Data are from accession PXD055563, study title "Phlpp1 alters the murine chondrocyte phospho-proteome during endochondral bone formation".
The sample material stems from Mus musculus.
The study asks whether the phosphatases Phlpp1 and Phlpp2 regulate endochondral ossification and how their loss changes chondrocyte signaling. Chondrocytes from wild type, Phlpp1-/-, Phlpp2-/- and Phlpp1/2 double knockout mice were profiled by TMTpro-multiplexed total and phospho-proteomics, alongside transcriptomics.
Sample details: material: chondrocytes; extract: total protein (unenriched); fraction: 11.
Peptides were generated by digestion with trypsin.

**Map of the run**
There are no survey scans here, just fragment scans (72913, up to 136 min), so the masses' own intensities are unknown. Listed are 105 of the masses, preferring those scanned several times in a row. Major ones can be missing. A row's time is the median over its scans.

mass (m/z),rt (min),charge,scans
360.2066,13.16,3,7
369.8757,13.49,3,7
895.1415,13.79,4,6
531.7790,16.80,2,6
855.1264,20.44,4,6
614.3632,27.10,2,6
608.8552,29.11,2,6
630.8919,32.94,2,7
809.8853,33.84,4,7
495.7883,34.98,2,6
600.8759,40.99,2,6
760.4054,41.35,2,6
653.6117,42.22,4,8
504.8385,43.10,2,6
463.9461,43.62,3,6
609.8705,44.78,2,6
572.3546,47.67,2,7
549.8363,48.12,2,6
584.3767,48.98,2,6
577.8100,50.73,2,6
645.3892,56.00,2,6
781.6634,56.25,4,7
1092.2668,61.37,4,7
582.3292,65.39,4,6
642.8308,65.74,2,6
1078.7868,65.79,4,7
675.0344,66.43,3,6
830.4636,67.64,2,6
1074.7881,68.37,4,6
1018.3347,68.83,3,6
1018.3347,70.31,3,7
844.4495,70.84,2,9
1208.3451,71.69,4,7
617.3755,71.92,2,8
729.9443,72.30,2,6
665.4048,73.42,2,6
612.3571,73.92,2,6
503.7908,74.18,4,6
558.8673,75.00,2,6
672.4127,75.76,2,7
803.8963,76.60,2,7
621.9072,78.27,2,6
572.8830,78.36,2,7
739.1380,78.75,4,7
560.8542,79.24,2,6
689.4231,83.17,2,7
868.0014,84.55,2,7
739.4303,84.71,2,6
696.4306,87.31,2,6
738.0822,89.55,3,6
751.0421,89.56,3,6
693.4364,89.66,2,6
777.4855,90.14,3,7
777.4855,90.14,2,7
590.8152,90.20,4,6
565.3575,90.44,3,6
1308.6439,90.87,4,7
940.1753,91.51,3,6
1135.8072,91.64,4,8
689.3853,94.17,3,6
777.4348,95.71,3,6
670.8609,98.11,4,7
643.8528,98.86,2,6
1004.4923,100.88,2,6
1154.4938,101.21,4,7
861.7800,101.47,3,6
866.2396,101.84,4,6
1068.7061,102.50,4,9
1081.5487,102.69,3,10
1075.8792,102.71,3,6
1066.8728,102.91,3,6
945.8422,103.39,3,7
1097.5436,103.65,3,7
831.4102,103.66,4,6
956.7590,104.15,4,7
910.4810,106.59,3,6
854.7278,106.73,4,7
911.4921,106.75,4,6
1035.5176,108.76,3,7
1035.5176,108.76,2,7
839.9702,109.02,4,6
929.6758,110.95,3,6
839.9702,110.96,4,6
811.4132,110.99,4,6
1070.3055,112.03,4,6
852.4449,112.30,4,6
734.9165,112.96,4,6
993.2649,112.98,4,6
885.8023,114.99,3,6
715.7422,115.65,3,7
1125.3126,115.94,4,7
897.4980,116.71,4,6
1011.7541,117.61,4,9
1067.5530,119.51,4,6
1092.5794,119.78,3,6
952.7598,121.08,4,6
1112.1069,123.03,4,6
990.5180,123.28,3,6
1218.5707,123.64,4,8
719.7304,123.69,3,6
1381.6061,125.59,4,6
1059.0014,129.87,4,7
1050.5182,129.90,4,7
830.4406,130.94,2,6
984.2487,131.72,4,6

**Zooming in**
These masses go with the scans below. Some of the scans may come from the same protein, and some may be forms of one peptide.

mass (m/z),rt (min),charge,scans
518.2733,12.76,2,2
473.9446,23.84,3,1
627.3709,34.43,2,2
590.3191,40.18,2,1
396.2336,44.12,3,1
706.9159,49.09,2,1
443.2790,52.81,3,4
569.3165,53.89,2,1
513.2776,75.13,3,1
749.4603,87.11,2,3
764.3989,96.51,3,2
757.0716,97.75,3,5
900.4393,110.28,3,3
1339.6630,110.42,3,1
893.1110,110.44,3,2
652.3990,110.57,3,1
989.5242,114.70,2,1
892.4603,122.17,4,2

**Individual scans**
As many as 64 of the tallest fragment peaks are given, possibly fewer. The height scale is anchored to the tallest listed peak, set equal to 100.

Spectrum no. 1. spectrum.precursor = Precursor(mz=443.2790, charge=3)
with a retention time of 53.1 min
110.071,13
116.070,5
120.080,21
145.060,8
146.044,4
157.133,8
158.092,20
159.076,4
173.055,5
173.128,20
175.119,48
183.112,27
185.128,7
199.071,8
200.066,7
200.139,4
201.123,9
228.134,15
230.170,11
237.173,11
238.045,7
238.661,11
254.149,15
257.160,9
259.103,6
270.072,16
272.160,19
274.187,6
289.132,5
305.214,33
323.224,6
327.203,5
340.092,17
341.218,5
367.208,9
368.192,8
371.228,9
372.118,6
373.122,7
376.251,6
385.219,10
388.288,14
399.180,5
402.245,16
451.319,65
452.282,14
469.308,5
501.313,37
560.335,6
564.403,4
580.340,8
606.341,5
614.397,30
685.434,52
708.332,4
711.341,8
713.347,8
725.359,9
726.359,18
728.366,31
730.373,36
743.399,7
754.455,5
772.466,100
Interpretation: none found

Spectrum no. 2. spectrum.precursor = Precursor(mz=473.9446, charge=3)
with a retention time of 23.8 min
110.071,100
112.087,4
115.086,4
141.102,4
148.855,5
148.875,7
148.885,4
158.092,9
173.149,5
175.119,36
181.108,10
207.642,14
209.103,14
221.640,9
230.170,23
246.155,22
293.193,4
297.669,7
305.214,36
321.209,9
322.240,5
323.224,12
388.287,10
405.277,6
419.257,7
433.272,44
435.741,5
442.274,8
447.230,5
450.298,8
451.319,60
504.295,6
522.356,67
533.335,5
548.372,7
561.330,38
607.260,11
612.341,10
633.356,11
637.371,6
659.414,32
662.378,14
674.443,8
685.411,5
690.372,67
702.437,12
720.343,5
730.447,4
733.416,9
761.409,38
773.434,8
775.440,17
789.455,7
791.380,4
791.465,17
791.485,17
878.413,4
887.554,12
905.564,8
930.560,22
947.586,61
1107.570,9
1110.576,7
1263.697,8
Interpretation: [TMTpro]-QQEAHAK[TMTpro] [confident, 99%]
Protein: DNA replication complex GINS protein PSF2 (Gins2, Q9D600)
Fragment assignments: 110.071 imm H, 181.108 int(AH-28), 209.103 int(AH), 305.214 cleaved tag, 405.277 a1, 433.272 b1, 451.319 y1, 522.356 y2, 533.335 a2, 561.330 b2, 659.414 y3, 662.378 a3, 690.372 b3, 730.447 y4, 733.416 a4, 761.409 b4

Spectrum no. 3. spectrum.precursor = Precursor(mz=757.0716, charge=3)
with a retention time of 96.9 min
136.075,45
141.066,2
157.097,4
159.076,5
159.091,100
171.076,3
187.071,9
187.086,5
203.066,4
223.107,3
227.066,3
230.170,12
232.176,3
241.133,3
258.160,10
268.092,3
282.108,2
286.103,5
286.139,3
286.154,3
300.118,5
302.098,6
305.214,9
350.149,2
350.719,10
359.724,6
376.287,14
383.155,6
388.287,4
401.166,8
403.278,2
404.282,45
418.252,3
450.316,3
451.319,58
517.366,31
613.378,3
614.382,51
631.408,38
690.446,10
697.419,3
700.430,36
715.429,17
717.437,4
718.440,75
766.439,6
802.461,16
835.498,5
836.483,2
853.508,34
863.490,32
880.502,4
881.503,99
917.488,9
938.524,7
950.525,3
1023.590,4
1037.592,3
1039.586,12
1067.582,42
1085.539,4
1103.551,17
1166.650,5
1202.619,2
Interpretation: [TMTpro]-VLNSYWVGEDSTYK[TMTpro] [confident, 99%]
Protein: Large ribosomal subunit protein eL15 (Rpl15, Q9CZM2)
Fragment assignments: 136.075 imm Y, 157.097 int(VG), 159.076 int(GE-28), 159.091 imm W, 187.071 int(GE), 203.066 int(DS), 258.160 int(WV-28), 286.139 int(VGE), 286.154 int(WV), 302.098 int(GED), 305.214 cleaved tag, 350.149 int(YW), 376.287 a1, 401.166 int(VGED), 404.282 b1, 451.319 y1, 517.366 b2, 614.382 y2, 631.408 b3, 690.446 a4, 697.419 y3-18, 700.430 b4-18, 715.429 y3, 718.440 b4, 802.461 y4, 853.508 a5, 863.490 b5-18, 881.503 b5, 917.488 y5, 1039.586 a6, 1067.582 b6, 1085.539 y7-18, 1103.551 y7, 1166.650 b7, 1202.619 y8

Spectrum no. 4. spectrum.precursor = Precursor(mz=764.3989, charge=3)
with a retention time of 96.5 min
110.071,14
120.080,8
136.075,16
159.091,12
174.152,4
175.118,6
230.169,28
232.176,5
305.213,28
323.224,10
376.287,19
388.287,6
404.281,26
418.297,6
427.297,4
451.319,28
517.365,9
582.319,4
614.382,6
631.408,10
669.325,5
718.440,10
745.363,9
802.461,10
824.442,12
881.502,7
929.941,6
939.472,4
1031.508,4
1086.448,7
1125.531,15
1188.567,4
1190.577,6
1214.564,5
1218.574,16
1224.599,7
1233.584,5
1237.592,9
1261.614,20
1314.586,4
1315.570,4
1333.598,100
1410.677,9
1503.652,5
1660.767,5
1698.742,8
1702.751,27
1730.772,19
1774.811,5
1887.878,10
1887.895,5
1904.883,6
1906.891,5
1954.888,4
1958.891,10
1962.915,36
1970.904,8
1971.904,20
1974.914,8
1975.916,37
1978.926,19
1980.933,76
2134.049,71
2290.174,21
Relative to scan 3, this peptide measures about 21.98 Da heavier. Recurring here: that scan's b1, b2, b3, b4, b5, y1, y2 and y4. Shifted by that mass: that scan's y5 to 939.472, y7 to 1125.531, y8 to 1224.599.
Interpretation: [TMTpro]-VLNSYWVGEDSTYK[TMTpro] with a sodium ion in place of a proton (+21.982 Da); the site is not settled [probable, 90%]
Protein: Large ribosomal subunit protein eL15 (Rpl15, Q9CZM2)
Fragment assignments: 136.075 imm Y, 159.091 imm W, 305.213 cleaved tag, 376.287 a1, 404.281 b1, 451.319 y1, 517.365 b2, 614.382 y2, 631.408 b3, 718.440 b4, 802.461 y4, 881.502 b5, 939.472 y5, 1125.531 y7, 1224.599 y8, 1410.677 y9, 1660.767 y11, 1774.811 y12, 1887.895 y13

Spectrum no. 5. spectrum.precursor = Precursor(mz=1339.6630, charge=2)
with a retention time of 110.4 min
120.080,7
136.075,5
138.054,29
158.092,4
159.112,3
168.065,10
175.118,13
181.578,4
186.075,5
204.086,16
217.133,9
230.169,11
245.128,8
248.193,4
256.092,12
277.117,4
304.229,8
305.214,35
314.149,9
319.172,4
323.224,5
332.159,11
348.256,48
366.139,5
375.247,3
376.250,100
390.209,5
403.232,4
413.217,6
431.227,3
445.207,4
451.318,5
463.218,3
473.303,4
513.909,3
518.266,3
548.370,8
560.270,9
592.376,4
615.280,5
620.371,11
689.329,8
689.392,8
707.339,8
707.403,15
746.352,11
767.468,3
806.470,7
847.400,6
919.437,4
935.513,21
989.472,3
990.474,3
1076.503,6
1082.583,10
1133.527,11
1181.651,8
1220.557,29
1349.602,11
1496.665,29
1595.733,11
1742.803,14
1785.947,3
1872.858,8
Interpretation: [TMTpro]-APFSVEFVFESGSAATGGNQASGR as its M+1 isotope [confident, 99%]
Protein: Mannosyl-oligosaccharide glucosidase (Mogs, Q80UM7)
Fragment assignments: 120.080 imm F, 158.092 y1-17, 175.118 y1, 217.133 int(PF-28), 245.128 int(PF), 277.117 int(EF), 305.214 cleaved tag, 314.149 int(PFS-18), 319.172 y3, 332.159 int(PFS), 348.256 a1, 376.250 b1, 390.209 y4, 431.227 int(PFSV), 463.218 int(FSVE), 473.303 b2, 518.266 y5, 560.270 int(PFSVE), 592.376 a3, 615.280 y6-17, 620.371 b3, 689.329 y7, 689.392 b4-18, 707.339 int(PFSVEF), 707.403 b4, 746.352 y8, 806.470 b5, 847.400 y9, 935.513 b6, 989.472 y11, 990.474 y11 iso1, 1076.503 y12, 1082.583 b7, 1133.527 y13, 1181.651 b8, 1220.557 y14, 1349.602 y15, 1496.665 y16, 1595.733 y17, 1742.803 y18

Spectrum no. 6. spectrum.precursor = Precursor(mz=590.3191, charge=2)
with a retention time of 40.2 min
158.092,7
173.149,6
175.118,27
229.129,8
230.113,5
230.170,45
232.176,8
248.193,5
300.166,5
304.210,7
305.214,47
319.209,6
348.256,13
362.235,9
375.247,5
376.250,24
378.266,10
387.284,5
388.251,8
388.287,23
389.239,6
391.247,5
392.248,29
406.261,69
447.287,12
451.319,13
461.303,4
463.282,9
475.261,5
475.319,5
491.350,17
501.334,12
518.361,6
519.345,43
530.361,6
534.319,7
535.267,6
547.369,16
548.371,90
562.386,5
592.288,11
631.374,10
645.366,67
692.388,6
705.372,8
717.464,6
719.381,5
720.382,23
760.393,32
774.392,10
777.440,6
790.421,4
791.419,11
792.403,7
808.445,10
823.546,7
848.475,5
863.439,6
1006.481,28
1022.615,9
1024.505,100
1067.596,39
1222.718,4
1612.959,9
Interpretation: [TMTpro]-DDGLSAAAR [confident, 99%]
Protein: Small EDRK-rich factor 2 (Serf2, P84102)
Fragment assignments: 158.092 y1-17, 175.118 y1, 229.129 y2-17, 230.113 int(SAA), 300.166 y3-17, 305.214 cleaved tag, 392.248 a1, 475.261 y5, 535.267 b2, 592.288 b3, 645.366 y7, 705.372 b4, 760.393 y8, 774.392 b5-18, 792.403 b5, 863.439 b6

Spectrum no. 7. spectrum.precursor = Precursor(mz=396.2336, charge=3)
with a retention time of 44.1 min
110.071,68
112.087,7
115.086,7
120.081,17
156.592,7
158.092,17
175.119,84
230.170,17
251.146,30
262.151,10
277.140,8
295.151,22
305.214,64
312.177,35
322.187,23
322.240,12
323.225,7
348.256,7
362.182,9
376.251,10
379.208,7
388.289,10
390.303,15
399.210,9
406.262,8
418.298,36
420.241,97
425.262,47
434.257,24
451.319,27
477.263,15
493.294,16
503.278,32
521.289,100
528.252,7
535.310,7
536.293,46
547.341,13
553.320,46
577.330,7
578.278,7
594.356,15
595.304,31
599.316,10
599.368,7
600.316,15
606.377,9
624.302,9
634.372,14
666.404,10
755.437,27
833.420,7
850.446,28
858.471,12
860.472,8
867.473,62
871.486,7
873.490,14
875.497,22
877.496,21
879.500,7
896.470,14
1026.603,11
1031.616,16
Interpretation: [TMTpro]-N[Deamidated]TLQLHR [confident, 99%]
Protein: Large ribosomal subunit protein eL15 (Rpl15, Q9CZM2)
Fragment assignments: 110.071 imm H, 112.087 imm R-17, 156.592 y2^2, 158.092 y1-17, 175.119 y1, 295.151 y2-17, 305.214 cleaved tag, 312.177 y2, 379.208 int(QLH), 420.241 b1, 425.262 y3, 493.294 a2, 503.278 b2-18, 521.289 b2, 535.310 y4-18, 536.293 y4-17, 553.320 y4, 606.377 a3, 634.372 b3, 666.404 y5

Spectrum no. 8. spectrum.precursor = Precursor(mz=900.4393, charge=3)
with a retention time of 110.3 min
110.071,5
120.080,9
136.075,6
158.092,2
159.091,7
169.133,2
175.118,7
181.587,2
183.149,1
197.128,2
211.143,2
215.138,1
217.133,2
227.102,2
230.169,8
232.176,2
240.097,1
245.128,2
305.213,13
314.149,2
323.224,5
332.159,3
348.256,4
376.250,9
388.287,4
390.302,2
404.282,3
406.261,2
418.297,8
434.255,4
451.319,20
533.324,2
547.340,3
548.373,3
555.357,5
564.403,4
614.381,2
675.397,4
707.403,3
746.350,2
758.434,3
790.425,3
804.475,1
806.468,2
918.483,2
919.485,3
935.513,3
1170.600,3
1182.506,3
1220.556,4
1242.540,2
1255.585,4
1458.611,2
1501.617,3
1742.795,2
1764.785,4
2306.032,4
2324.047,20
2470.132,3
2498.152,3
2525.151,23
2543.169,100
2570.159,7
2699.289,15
Interpretation: [TMTpro]-APFSVEFVFESGSAATGGNQASGR with a sodium ion in place of a proton (+21.982 Da); the site is not settled [possible, 40%]
Protein: Mannosyl-oligosaccharide glucosidase (Mogs, Q80UM7), if the peptide is right
Fragment assignments: 120.080 imm F, 158.092 y1-17, 175.118 y1, 305.213 cleaved tag, 314.149 int(PFS-18), 332.159 int(PFS), 348.256 a1, 376.250 b1, 707.403 b4, 746.350 y8, 806.468 b5, 935.513 b6, 1220.556 y14, 1501.617 y16-17, 1764.785 y18, 2306.032 y23-18, 2324.047 y23, 2699.289 p

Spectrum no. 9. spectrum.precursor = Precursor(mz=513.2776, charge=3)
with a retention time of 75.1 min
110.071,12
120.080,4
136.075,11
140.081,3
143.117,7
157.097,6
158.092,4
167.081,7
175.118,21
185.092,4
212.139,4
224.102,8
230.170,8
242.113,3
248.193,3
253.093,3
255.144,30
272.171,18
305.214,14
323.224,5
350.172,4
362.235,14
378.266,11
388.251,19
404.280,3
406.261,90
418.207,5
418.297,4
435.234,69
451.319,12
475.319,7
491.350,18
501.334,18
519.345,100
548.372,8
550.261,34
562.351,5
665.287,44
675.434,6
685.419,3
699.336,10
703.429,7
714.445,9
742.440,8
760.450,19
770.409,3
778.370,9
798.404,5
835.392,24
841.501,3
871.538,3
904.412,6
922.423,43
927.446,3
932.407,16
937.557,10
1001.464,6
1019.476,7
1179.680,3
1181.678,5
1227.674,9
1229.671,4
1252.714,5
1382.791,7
Interpretation: [TMTpro]-TLPSGLDDYPR [confident, 99%]
Protein: Mannosyl-oligosaccharide glucosidase (Mogs, Q80UM7)
Fragment assignments: 136.075 imm Y, 157.097 int(PS-28), 158.092 y1-17, 167.081 int(PS-18), 175.118 y1, 185.092 int(PS), 224.102 int(PSG-18), 242.113 int(PSG), 255.144 y2-17, 272.171 y2, 305.214 cleaved tag, 378.266 a1, 406.261 b1, 435.234 y3, 491.350 a2, 501.334 b2-18, 519.345 b2, 550.261 y4, 665.287 y5, 675.434 a4, 685.419 b4-18, 703.429 b4, 742.440 b5-18, 760.450 b5, 778.370 y6, 835.392 y7, 904.412 y8-18, 922.423 y8, 1001.464 y9-18, 1019.476 y9

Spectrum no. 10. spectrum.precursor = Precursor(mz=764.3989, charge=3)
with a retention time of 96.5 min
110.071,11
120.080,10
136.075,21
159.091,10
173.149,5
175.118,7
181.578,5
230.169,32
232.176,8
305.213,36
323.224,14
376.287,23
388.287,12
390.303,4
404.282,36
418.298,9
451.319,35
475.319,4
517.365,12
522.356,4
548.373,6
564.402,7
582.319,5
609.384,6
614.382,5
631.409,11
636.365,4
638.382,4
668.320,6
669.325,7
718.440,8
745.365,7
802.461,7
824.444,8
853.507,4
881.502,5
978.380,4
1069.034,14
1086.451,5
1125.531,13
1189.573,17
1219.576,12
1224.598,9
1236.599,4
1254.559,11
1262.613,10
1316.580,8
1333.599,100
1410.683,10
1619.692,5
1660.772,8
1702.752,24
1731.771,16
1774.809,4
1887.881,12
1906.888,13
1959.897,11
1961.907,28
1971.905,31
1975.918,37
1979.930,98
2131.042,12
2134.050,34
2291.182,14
The same precursor as scan 4 and at about the same time. A modification may sit on another residue here, which would move the fragments between the two sites. Recurring here: scan 4's y1, y2, y4, y7, y8, y9, y11 and y12.
Interpretation: [TMTpro]-VLNSYWVGEDSTYK[TMTpro] + a sodium ion in place of a proton (+21.982 Da) (site open) [probable, 90%]
Protein: Large ribosomal subunit protein eL15 (Rpl15, Q9CZM2)
Fragment assignments: 136.075 imm Y, 159.091 imm W, 305.213 cleaved tag, 376.287 a1, 404.282 b1, 451.319 y1, 517.365 b2, 614.382 y2, 631.409 b3, 718.440 b4, 802.461 y4, 853.507 a5, 881.502 b5, 1125.531 y7, 1224.598 y8, 1410.683 y9, 1660.772 y11, 1774.809 y12, 2291.182 p

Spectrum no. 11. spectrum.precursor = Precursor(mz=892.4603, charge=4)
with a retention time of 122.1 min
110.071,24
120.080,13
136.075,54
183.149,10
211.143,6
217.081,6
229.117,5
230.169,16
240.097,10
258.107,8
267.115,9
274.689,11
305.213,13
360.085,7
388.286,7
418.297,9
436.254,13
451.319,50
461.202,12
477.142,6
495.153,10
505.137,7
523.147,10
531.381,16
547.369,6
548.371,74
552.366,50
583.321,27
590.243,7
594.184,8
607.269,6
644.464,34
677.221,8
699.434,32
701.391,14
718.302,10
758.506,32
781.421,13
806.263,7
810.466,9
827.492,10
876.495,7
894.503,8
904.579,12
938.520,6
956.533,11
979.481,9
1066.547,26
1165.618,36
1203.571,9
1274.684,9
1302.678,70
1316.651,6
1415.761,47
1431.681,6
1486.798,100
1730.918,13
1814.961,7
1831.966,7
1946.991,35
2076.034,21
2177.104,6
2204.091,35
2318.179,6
Interpretation: [TMTpro]-MFPTIGDVHLAPFTDEQLYMEQFTK[TMTpro] [confident, 99%]
Protein: Histone-arginine methyltransferase CARM1 (Carm1, Q9WVG6)
Fragment assignments: 110.071 imm H, 120.080 imm F, 136.075 imm Y, 217.081 int(TD), 240.097 int(EQ-18), 258.107 int(EQ), 305.213 cleaved tag, 436.254 b1, 451.319 y1, 461.202 int(PFTD), 552.366 y2, 583.321 b2, 590.243 int(PFTDE), 699.434 y3, 718.302 int(PFTDEQ), 781.421 b4, 810.466 y4-17, 827.492 y4, 876.495 b5-18, 894.503 b5, 938.520 y5-18, 956.533 y5, 1066.547 b7, 1165.618 b8, 1274.684 a9, 1302.678 b9, 1415.761 b10, 1486.798 b11, 1730.918 b13, 1831.966 b14, 1946.991 b15, 2076.034 b16, 2204.091 b17

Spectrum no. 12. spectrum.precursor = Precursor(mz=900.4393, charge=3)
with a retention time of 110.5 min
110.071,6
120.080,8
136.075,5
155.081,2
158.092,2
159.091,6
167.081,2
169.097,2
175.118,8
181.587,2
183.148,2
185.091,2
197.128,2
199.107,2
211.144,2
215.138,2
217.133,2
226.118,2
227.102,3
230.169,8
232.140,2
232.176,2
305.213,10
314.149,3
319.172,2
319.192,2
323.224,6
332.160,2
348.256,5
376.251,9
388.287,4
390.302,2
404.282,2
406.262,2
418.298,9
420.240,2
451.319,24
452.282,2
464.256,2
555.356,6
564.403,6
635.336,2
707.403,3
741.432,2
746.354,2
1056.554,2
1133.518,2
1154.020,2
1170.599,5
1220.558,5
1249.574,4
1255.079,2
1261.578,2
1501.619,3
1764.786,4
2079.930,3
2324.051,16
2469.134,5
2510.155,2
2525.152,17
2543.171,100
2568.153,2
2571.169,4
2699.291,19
Interpretation: [TMTpro]-APFSVEFVFESGSAATGGNQASGR + a sodium ion in place of a proton (+21.982 Da) (site open) [possible, 40%]
Protein: Mannosyl-oligosaccharide glucosidase (Mogs, Q80UM7), if the peptide is right
Fragment assignments: 120.080 imm F, 158.092 y1-17, 175.118 y1, 232.140 y2, 305.213 cleaved tag, 314.149 int(PFS-18), 319.172 y3, 332.160 int(PFS), 348.256 a1, 376.251 b1, 707.403 b4, 746.354 y8, 1133.518 y13, 1154.020 y23-17^2, 1220.558 y14, 1501.619 y16-17, 1764.786 y18, 2079.930 y21, 2324.051 y23, 2699.291 p

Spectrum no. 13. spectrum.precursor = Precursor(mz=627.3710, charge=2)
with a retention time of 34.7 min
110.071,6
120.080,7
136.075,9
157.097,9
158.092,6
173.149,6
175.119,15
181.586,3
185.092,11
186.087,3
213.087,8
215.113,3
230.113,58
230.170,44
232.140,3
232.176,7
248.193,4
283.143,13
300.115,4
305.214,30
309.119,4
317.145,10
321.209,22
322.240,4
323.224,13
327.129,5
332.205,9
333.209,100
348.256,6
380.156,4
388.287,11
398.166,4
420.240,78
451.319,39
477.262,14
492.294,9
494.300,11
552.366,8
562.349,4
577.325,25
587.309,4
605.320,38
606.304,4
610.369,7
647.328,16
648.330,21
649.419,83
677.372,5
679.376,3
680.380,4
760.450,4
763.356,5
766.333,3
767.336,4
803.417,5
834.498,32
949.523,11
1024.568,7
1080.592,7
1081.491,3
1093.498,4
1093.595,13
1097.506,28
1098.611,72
Interpretation: no reliable match

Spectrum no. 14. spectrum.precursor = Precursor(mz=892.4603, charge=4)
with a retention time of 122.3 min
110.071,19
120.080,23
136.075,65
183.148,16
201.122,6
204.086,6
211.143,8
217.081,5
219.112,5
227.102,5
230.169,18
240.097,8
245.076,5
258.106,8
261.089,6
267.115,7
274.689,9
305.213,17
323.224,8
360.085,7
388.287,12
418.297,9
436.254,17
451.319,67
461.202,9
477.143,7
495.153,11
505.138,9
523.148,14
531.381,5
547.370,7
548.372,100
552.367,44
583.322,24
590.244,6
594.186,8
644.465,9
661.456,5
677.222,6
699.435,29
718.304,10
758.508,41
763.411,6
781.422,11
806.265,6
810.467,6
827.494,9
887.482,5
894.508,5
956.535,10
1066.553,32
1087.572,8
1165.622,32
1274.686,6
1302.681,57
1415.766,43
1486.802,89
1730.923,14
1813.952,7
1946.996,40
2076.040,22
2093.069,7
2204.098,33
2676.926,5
The same precursor as scan 11 and at about the same time. The peaks in common include scan 11's b15, b16, b17, y1, y2, y3, y4 and y5.
Interpretation: [TMTpro]-MFPTIGDVHLAPFTDEQLYMEQFTK[TMTpro] [confident, 99%]
Protein: Histone-arginine methyltransferase CARM1 (Carm1, Q9WVG6)
Fragment assignments: 110.071 imm H, 120.080 imm F, 136.075 imm Y, 217.081 int(TD), 240.097 int(EQ-18), 245.076 int(DE), 258.106 int(EQ), 261.089 int(ME), 305.213 cleaved tag, 436.254 b1, 451.319 y1, 461.202 int(PFTD), 552.367 y2, 583.322 b2, 590.244 int(PFTDE), 699.435 y3, 718.304 int(PFTDEQ), 763.411 b4-18, 781.422 b4, 810.467 y4-17, 827.494 y4, 894.508 b5, 956.535 y5, 1066.553 b7, 1087.572 y6, 1165.622 b8, 1274.686 a9, 1302.681 b9, 1415.766 b10, 1486.802 b11, 1730.923 b13, 1813.952 b14-18, 1946.996 b15, 2076.040 b16, 2204.098 b17

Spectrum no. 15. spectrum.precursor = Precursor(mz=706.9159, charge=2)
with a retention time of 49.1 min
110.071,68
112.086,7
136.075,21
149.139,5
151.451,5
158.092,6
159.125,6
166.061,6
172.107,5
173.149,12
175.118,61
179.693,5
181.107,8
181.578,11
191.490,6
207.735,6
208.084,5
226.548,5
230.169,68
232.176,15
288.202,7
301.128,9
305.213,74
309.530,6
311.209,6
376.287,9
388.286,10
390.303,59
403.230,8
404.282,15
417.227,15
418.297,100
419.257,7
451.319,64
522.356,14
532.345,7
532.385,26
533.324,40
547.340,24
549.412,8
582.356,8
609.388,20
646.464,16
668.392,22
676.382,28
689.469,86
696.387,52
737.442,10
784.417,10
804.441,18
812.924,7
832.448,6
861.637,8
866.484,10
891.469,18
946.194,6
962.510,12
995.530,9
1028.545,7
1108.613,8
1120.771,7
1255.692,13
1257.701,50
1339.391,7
Interpretation: [TMTpro]-LEEQSAK[TMTpro] [confident, 99%]
Protein: Zinc finger ZZ-type and EF-hand domain-containing protein 1 (Zzef1, Q5SSH7)
Fragment assignments: 305.213 cleaved tag, 390.303 a1, 418.297 b1, 451.319 y1, 522.356 y2, 547.340 b2, 609.388 y3, 676.382 b3, 737.442 y4, 804.441 b4, 866.484 y5, 891.469 b5, 962.510 b6, 995.530 y6

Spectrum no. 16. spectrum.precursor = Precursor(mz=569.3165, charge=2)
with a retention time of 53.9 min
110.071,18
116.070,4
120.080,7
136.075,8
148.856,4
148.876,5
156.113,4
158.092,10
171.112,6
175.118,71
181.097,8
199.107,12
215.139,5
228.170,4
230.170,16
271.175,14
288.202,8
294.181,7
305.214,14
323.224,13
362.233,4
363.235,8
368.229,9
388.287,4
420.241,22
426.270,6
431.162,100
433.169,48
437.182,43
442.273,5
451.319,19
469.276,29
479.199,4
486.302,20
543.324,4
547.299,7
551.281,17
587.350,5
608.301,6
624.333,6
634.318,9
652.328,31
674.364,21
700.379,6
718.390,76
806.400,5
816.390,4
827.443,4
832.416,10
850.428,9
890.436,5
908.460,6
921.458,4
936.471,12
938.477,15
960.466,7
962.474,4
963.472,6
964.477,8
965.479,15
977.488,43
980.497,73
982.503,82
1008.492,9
Interpretation: [TMTpro]-DMTPTIR [probable, 95%]
Protein: Receptor-binding cancer antigen expressed on SiSo cells (Ebag9, Q9D0V7)
Fragment assignments: 158.092 y1-17, 175.118 y1, 271.175 y2-17, 288.202 y2, 294.181 y5^2, 305.214 cleaved tag, 420.241 b1, 469.276 y4-17, 486.302 y4, 551.281 b2, 587.350 y5, 624.333 a3, 634.318 b3-18, 652.328 b3, 700.379 y6-18, 718.390 y6, 832.416 b5-18, 850.428 b5

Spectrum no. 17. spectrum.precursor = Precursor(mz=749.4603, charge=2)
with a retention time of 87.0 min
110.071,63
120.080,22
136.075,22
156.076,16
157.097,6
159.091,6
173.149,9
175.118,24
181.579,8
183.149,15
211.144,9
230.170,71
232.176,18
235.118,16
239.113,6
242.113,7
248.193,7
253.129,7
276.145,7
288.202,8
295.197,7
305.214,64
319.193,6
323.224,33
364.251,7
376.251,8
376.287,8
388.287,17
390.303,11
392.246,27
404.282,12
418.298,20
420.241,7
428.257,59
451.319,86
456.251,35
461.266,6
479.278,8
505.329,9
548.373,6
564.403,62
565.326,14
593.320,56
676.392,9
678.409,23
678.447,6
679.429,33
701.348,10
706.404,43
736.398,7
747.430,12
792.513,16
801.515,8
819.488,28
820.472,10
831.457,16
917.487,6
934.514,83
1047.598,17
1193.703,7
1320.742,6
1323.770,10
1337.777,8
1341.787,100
Interpretation: [TMTpro]-SSNLLDLK[TMTpro] [confident, 99%]
Protein: Histone-arginine methyltransferase CARM1 (Carm1, Q9WVG6)
Fragment assignments: 305.214 cleaved tag, 364.251 a1, 392.246 b1, 451.319 y1, 461.266 b2-18, 479.278 b2, 564.403 y2, 565.326 a3, 593.320 b3, 678.409 a4, 679.429 y3, 706.404 b4, 792.513 y4, 819.488 b5, 917.487 b6-17, 934.514 b6, 1047.598 b7

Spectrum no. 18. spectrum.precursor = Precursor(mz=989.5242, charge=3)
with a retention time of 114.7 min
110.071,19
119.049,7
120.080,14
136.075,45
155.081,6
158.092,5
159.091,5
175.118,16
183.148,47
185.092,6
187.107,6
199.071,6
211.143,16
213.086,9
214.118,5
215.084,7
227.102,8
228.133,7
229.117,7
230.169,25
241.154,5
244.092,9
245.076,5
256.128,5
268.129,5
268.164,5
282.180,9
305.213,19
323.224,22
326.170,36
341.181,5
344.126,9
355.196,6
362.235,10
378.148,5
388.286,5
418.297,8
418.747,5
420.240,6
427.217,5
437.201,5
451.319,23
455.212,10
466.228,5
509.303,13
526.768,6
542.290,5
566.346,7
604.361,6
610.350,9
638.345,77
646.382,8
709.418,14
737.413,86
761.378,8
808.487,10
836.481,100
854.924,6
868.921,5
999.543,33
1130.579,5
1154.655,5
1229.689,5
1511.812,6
Interpretation: no peptide assigned

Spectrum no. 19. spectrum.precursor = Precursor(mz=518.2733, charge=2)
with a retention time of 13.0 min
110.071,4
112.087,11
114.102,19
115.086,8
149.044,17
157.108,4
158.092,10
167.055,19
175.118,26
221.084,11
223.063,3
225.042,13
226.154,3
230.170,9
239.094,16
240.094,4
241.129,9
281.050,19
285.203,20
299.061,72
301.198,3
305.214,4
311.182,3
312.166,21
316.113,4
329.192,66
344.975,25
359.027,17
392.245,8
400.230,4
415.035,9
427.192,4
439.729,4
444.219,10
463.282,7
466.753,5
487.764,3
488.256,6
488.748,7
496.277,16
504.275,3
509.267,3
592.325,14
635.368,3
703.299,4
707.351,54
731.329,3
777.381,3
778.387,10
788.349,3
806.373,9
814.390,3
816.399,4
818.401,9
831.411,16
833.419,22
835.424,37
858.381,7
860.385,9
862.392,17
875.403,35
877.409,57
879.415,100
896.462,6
Interpretation: [TMTpro]-SAEDGPR [confident, 98%]
Protein: Aspartate beta-hydroxylase domain-containing protein 2 (Asphd2, Q80VP9) (or a close relative)
Fragment assignments: 112.087 imm R-17, 157.108 y1-18, 158.092 y1-17, 175.118 y1, 305.214 cleaved tag, 311.182 y3-18, 312.166 y3-17, 316.113 int(AED), 329.192 y3, 392.245 b1, 427.192 y4-17, 444.219 y4, 463.282 b2, 509.267 p-18^2, 592.325 b3, 707.351 b4

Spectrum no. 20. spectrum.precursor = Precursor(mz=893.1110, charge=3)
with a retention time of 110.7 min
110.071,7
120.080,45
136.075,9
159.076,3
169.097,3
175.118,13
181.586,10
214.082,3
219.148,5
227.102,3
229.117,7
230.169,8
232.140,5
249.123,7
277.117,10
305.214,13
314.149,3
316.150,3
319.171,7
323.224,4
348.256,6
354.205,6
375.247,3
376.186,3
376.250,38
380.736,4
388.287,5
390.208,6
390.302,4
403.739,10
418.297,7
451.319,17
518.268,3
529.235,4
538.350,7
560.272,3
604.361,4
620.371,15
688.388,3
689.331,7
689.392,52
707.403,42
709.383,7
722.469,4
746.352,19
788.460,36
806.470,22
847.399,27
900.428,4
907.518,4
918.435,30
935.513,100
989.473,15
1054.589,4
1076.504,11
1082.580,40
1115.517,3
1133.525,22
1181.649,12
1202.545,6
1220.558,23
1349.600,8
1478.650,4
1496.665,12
Interpretation: [TMTpro]-APFSVEFVFESGSAATGGNQASGR [confident, 99%]
Protein: Mannosyl-oligosaccharide glucosidase (Mogs, Q80UM7)
Fragment assignments: 120.080 imm F, 159.076 int(SA), 175.118 y1, 229.117 int(VE), 232.140 y2, 249.123 int(EF-28), 277.117 int(EF), 305.214 cleaved tag, 316.150 int(SVE), 319.171 y3, 348.256 a1, 376.186 int(VEF), 376.250 b1, 390.208 y4, 518.268 y5, 560.272 int(PFSVE), 620.371 b3, 689.331 y7, 689.392 b4-18, 707.403 b4, 746.352 y8, 788.460 b5-18, 806.470 b5, 847.399 y9, 900.428 y10-18, 907.518 a6, 918.435 y10, 935.513 b6, 989.473 y11, 1054.589 a7, 1076.504 y12, 1082.580 b7, 1115.517 y13-18, 1133.525 y13, 1181.649 b8, 1202.545 y14-18, 1220.558 y14, 1349.600 y15, 1478.650 y16-18, 1496.665 y16

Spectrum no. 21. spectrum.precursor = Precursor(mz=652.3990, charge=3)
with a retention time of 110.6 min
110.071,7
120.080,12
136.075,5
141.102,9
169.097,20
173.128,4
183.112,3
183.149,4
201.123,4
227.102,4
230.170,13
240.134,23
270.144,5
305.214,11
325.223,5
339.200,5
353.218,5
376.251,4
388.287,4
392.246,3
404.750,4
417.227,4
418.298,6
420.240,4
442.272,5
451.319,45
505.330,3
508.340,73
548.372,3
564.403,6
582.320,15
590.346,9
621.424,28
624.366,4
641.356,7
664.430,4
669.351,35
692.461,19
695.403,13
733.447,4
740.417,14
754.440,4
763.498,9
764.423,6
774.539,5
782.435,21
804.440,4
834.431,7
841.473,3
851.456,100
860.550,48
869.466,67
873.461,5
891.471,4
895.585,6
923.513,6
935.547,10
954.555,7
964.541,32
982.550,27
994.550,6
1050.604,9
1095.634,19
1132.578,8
Interpretation: [TMTpro]-YNSLSILPAALGK[TMTpro] [confident, 99%]
Protein: Prostamide/prostaglandin F synthase (Prxl2b, Q9DB60)
Fragment assignments: 136.075 imm Y, 141.102 int(PA-28), 169.097 int(PA), 173.128 int(SL-28), 183.112 int(SL-18), 201.123 int(SL), 240.134 int(PAA), 305.214 cleaved tag, 353.218 int(LPAA), 451.319 y1, 508.340 y2, 582.320 b2, 621.424 y3, 641.356 a3, 669.351 b3, 692.461 y4, 754.440 a4, 763.498 y5, 764.423 b4-18, 782.435 b4, 841.473 a5, 851.456 b5-18, 860.550 y6, 869.466 b5, 954.555 a6, 964.541 b6-18, 982.550 b6, 1095.634 b7

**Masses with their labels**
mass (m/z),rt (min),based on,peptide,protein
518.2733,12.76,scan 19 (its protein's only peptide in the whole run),[TMTpro]-SAEDGPR,Asphd2 (or a close relative) (rests on one peptide)
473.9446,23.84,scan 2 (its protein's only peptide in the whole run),[TMTpro]-QQEAHAK[TMTpro],Gins2 (rests on one peptide)
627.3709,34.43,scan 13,not assigned,-
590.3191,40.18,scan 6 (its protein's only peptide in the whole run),[TMTpro]-DDGLSAAAR,Serf2 (rests on one peptide)
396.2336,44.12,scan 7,[TMTpro]-N[Deamidated]TLQLHR,Rpl15
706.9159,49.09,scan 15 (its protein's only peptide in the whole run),[TMTpro]-LEEQSAK[TMTpro],Zzef1 (rests on one peptide)
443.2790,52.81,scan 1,not assigned,-
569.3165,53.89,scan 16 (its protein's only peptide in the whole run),[TMTpro]-DMTPTIR,Ebag9 (rests on one peptide)
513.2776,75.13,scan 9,[TMTpro]-TLPSGLDDYPR,Mogs
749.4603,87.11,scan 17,[TMTpro]-SSNLLDLK[TMTpro],Carm1
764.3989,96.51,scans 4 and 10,"[TMTpro]-VLNSYWVGEDSTYK[TMTpro] plus a sodium ion in place of a proton (+21.982 Da), site not determined",Rpl15
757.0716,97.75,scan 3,[TMTpro]-VLNSYWVGEDSTYK[TMTpro],Rpl15
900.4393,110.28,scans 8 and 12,"[TMTpro]-APFSVEFVFESGSAATGGNQASGR and a sodium ion in place of a proton (+21.982 Da), position not fixed by the fragments (only a guess)","Mogs, if the peptide is right"
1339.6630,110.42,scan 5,[TMTpro]-APFSVEFVFESGSAATGGNQASGR as its M+1 isotope,Mogs
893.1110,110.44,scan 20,[TMTpro]-APFSVEFVFESGSAATGGNQASGR,Mogs
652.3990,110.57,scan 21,[TMTpro]-YNSLSILPAALGK[TMTpro],Prxl2b
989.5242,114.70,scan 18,not assigned,-
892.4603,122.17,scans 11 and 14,[TMTpro]-MFPTIGDVHLAPFTDEQLYMEQFTK[TMTpro],Carm1

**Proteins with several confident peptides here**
- Scans 3, 4, 7 and 10: 2 peptides of Large ribosomal subunit protein eL15 (Rpl15, Q9CZM2). These scans cover residues 115-128 and 196-202 of its 204 residues.
- Scans 5, 9 and 20: 2 peptides of Mannosyl-oligosaccharide glucosidase (Mogs, Q80UM7). These scans cover residues 325-348 and 574-584 of its 834 residues. Scans 8 and 12 may belong here too.
- Scans 11, 14 and 17: 2 peptides of Histone-arginine methyltransferase CARM1 (Carm1, Q9WVG6). These scans cover residues 286-310 and 464-471 of its 608 residues.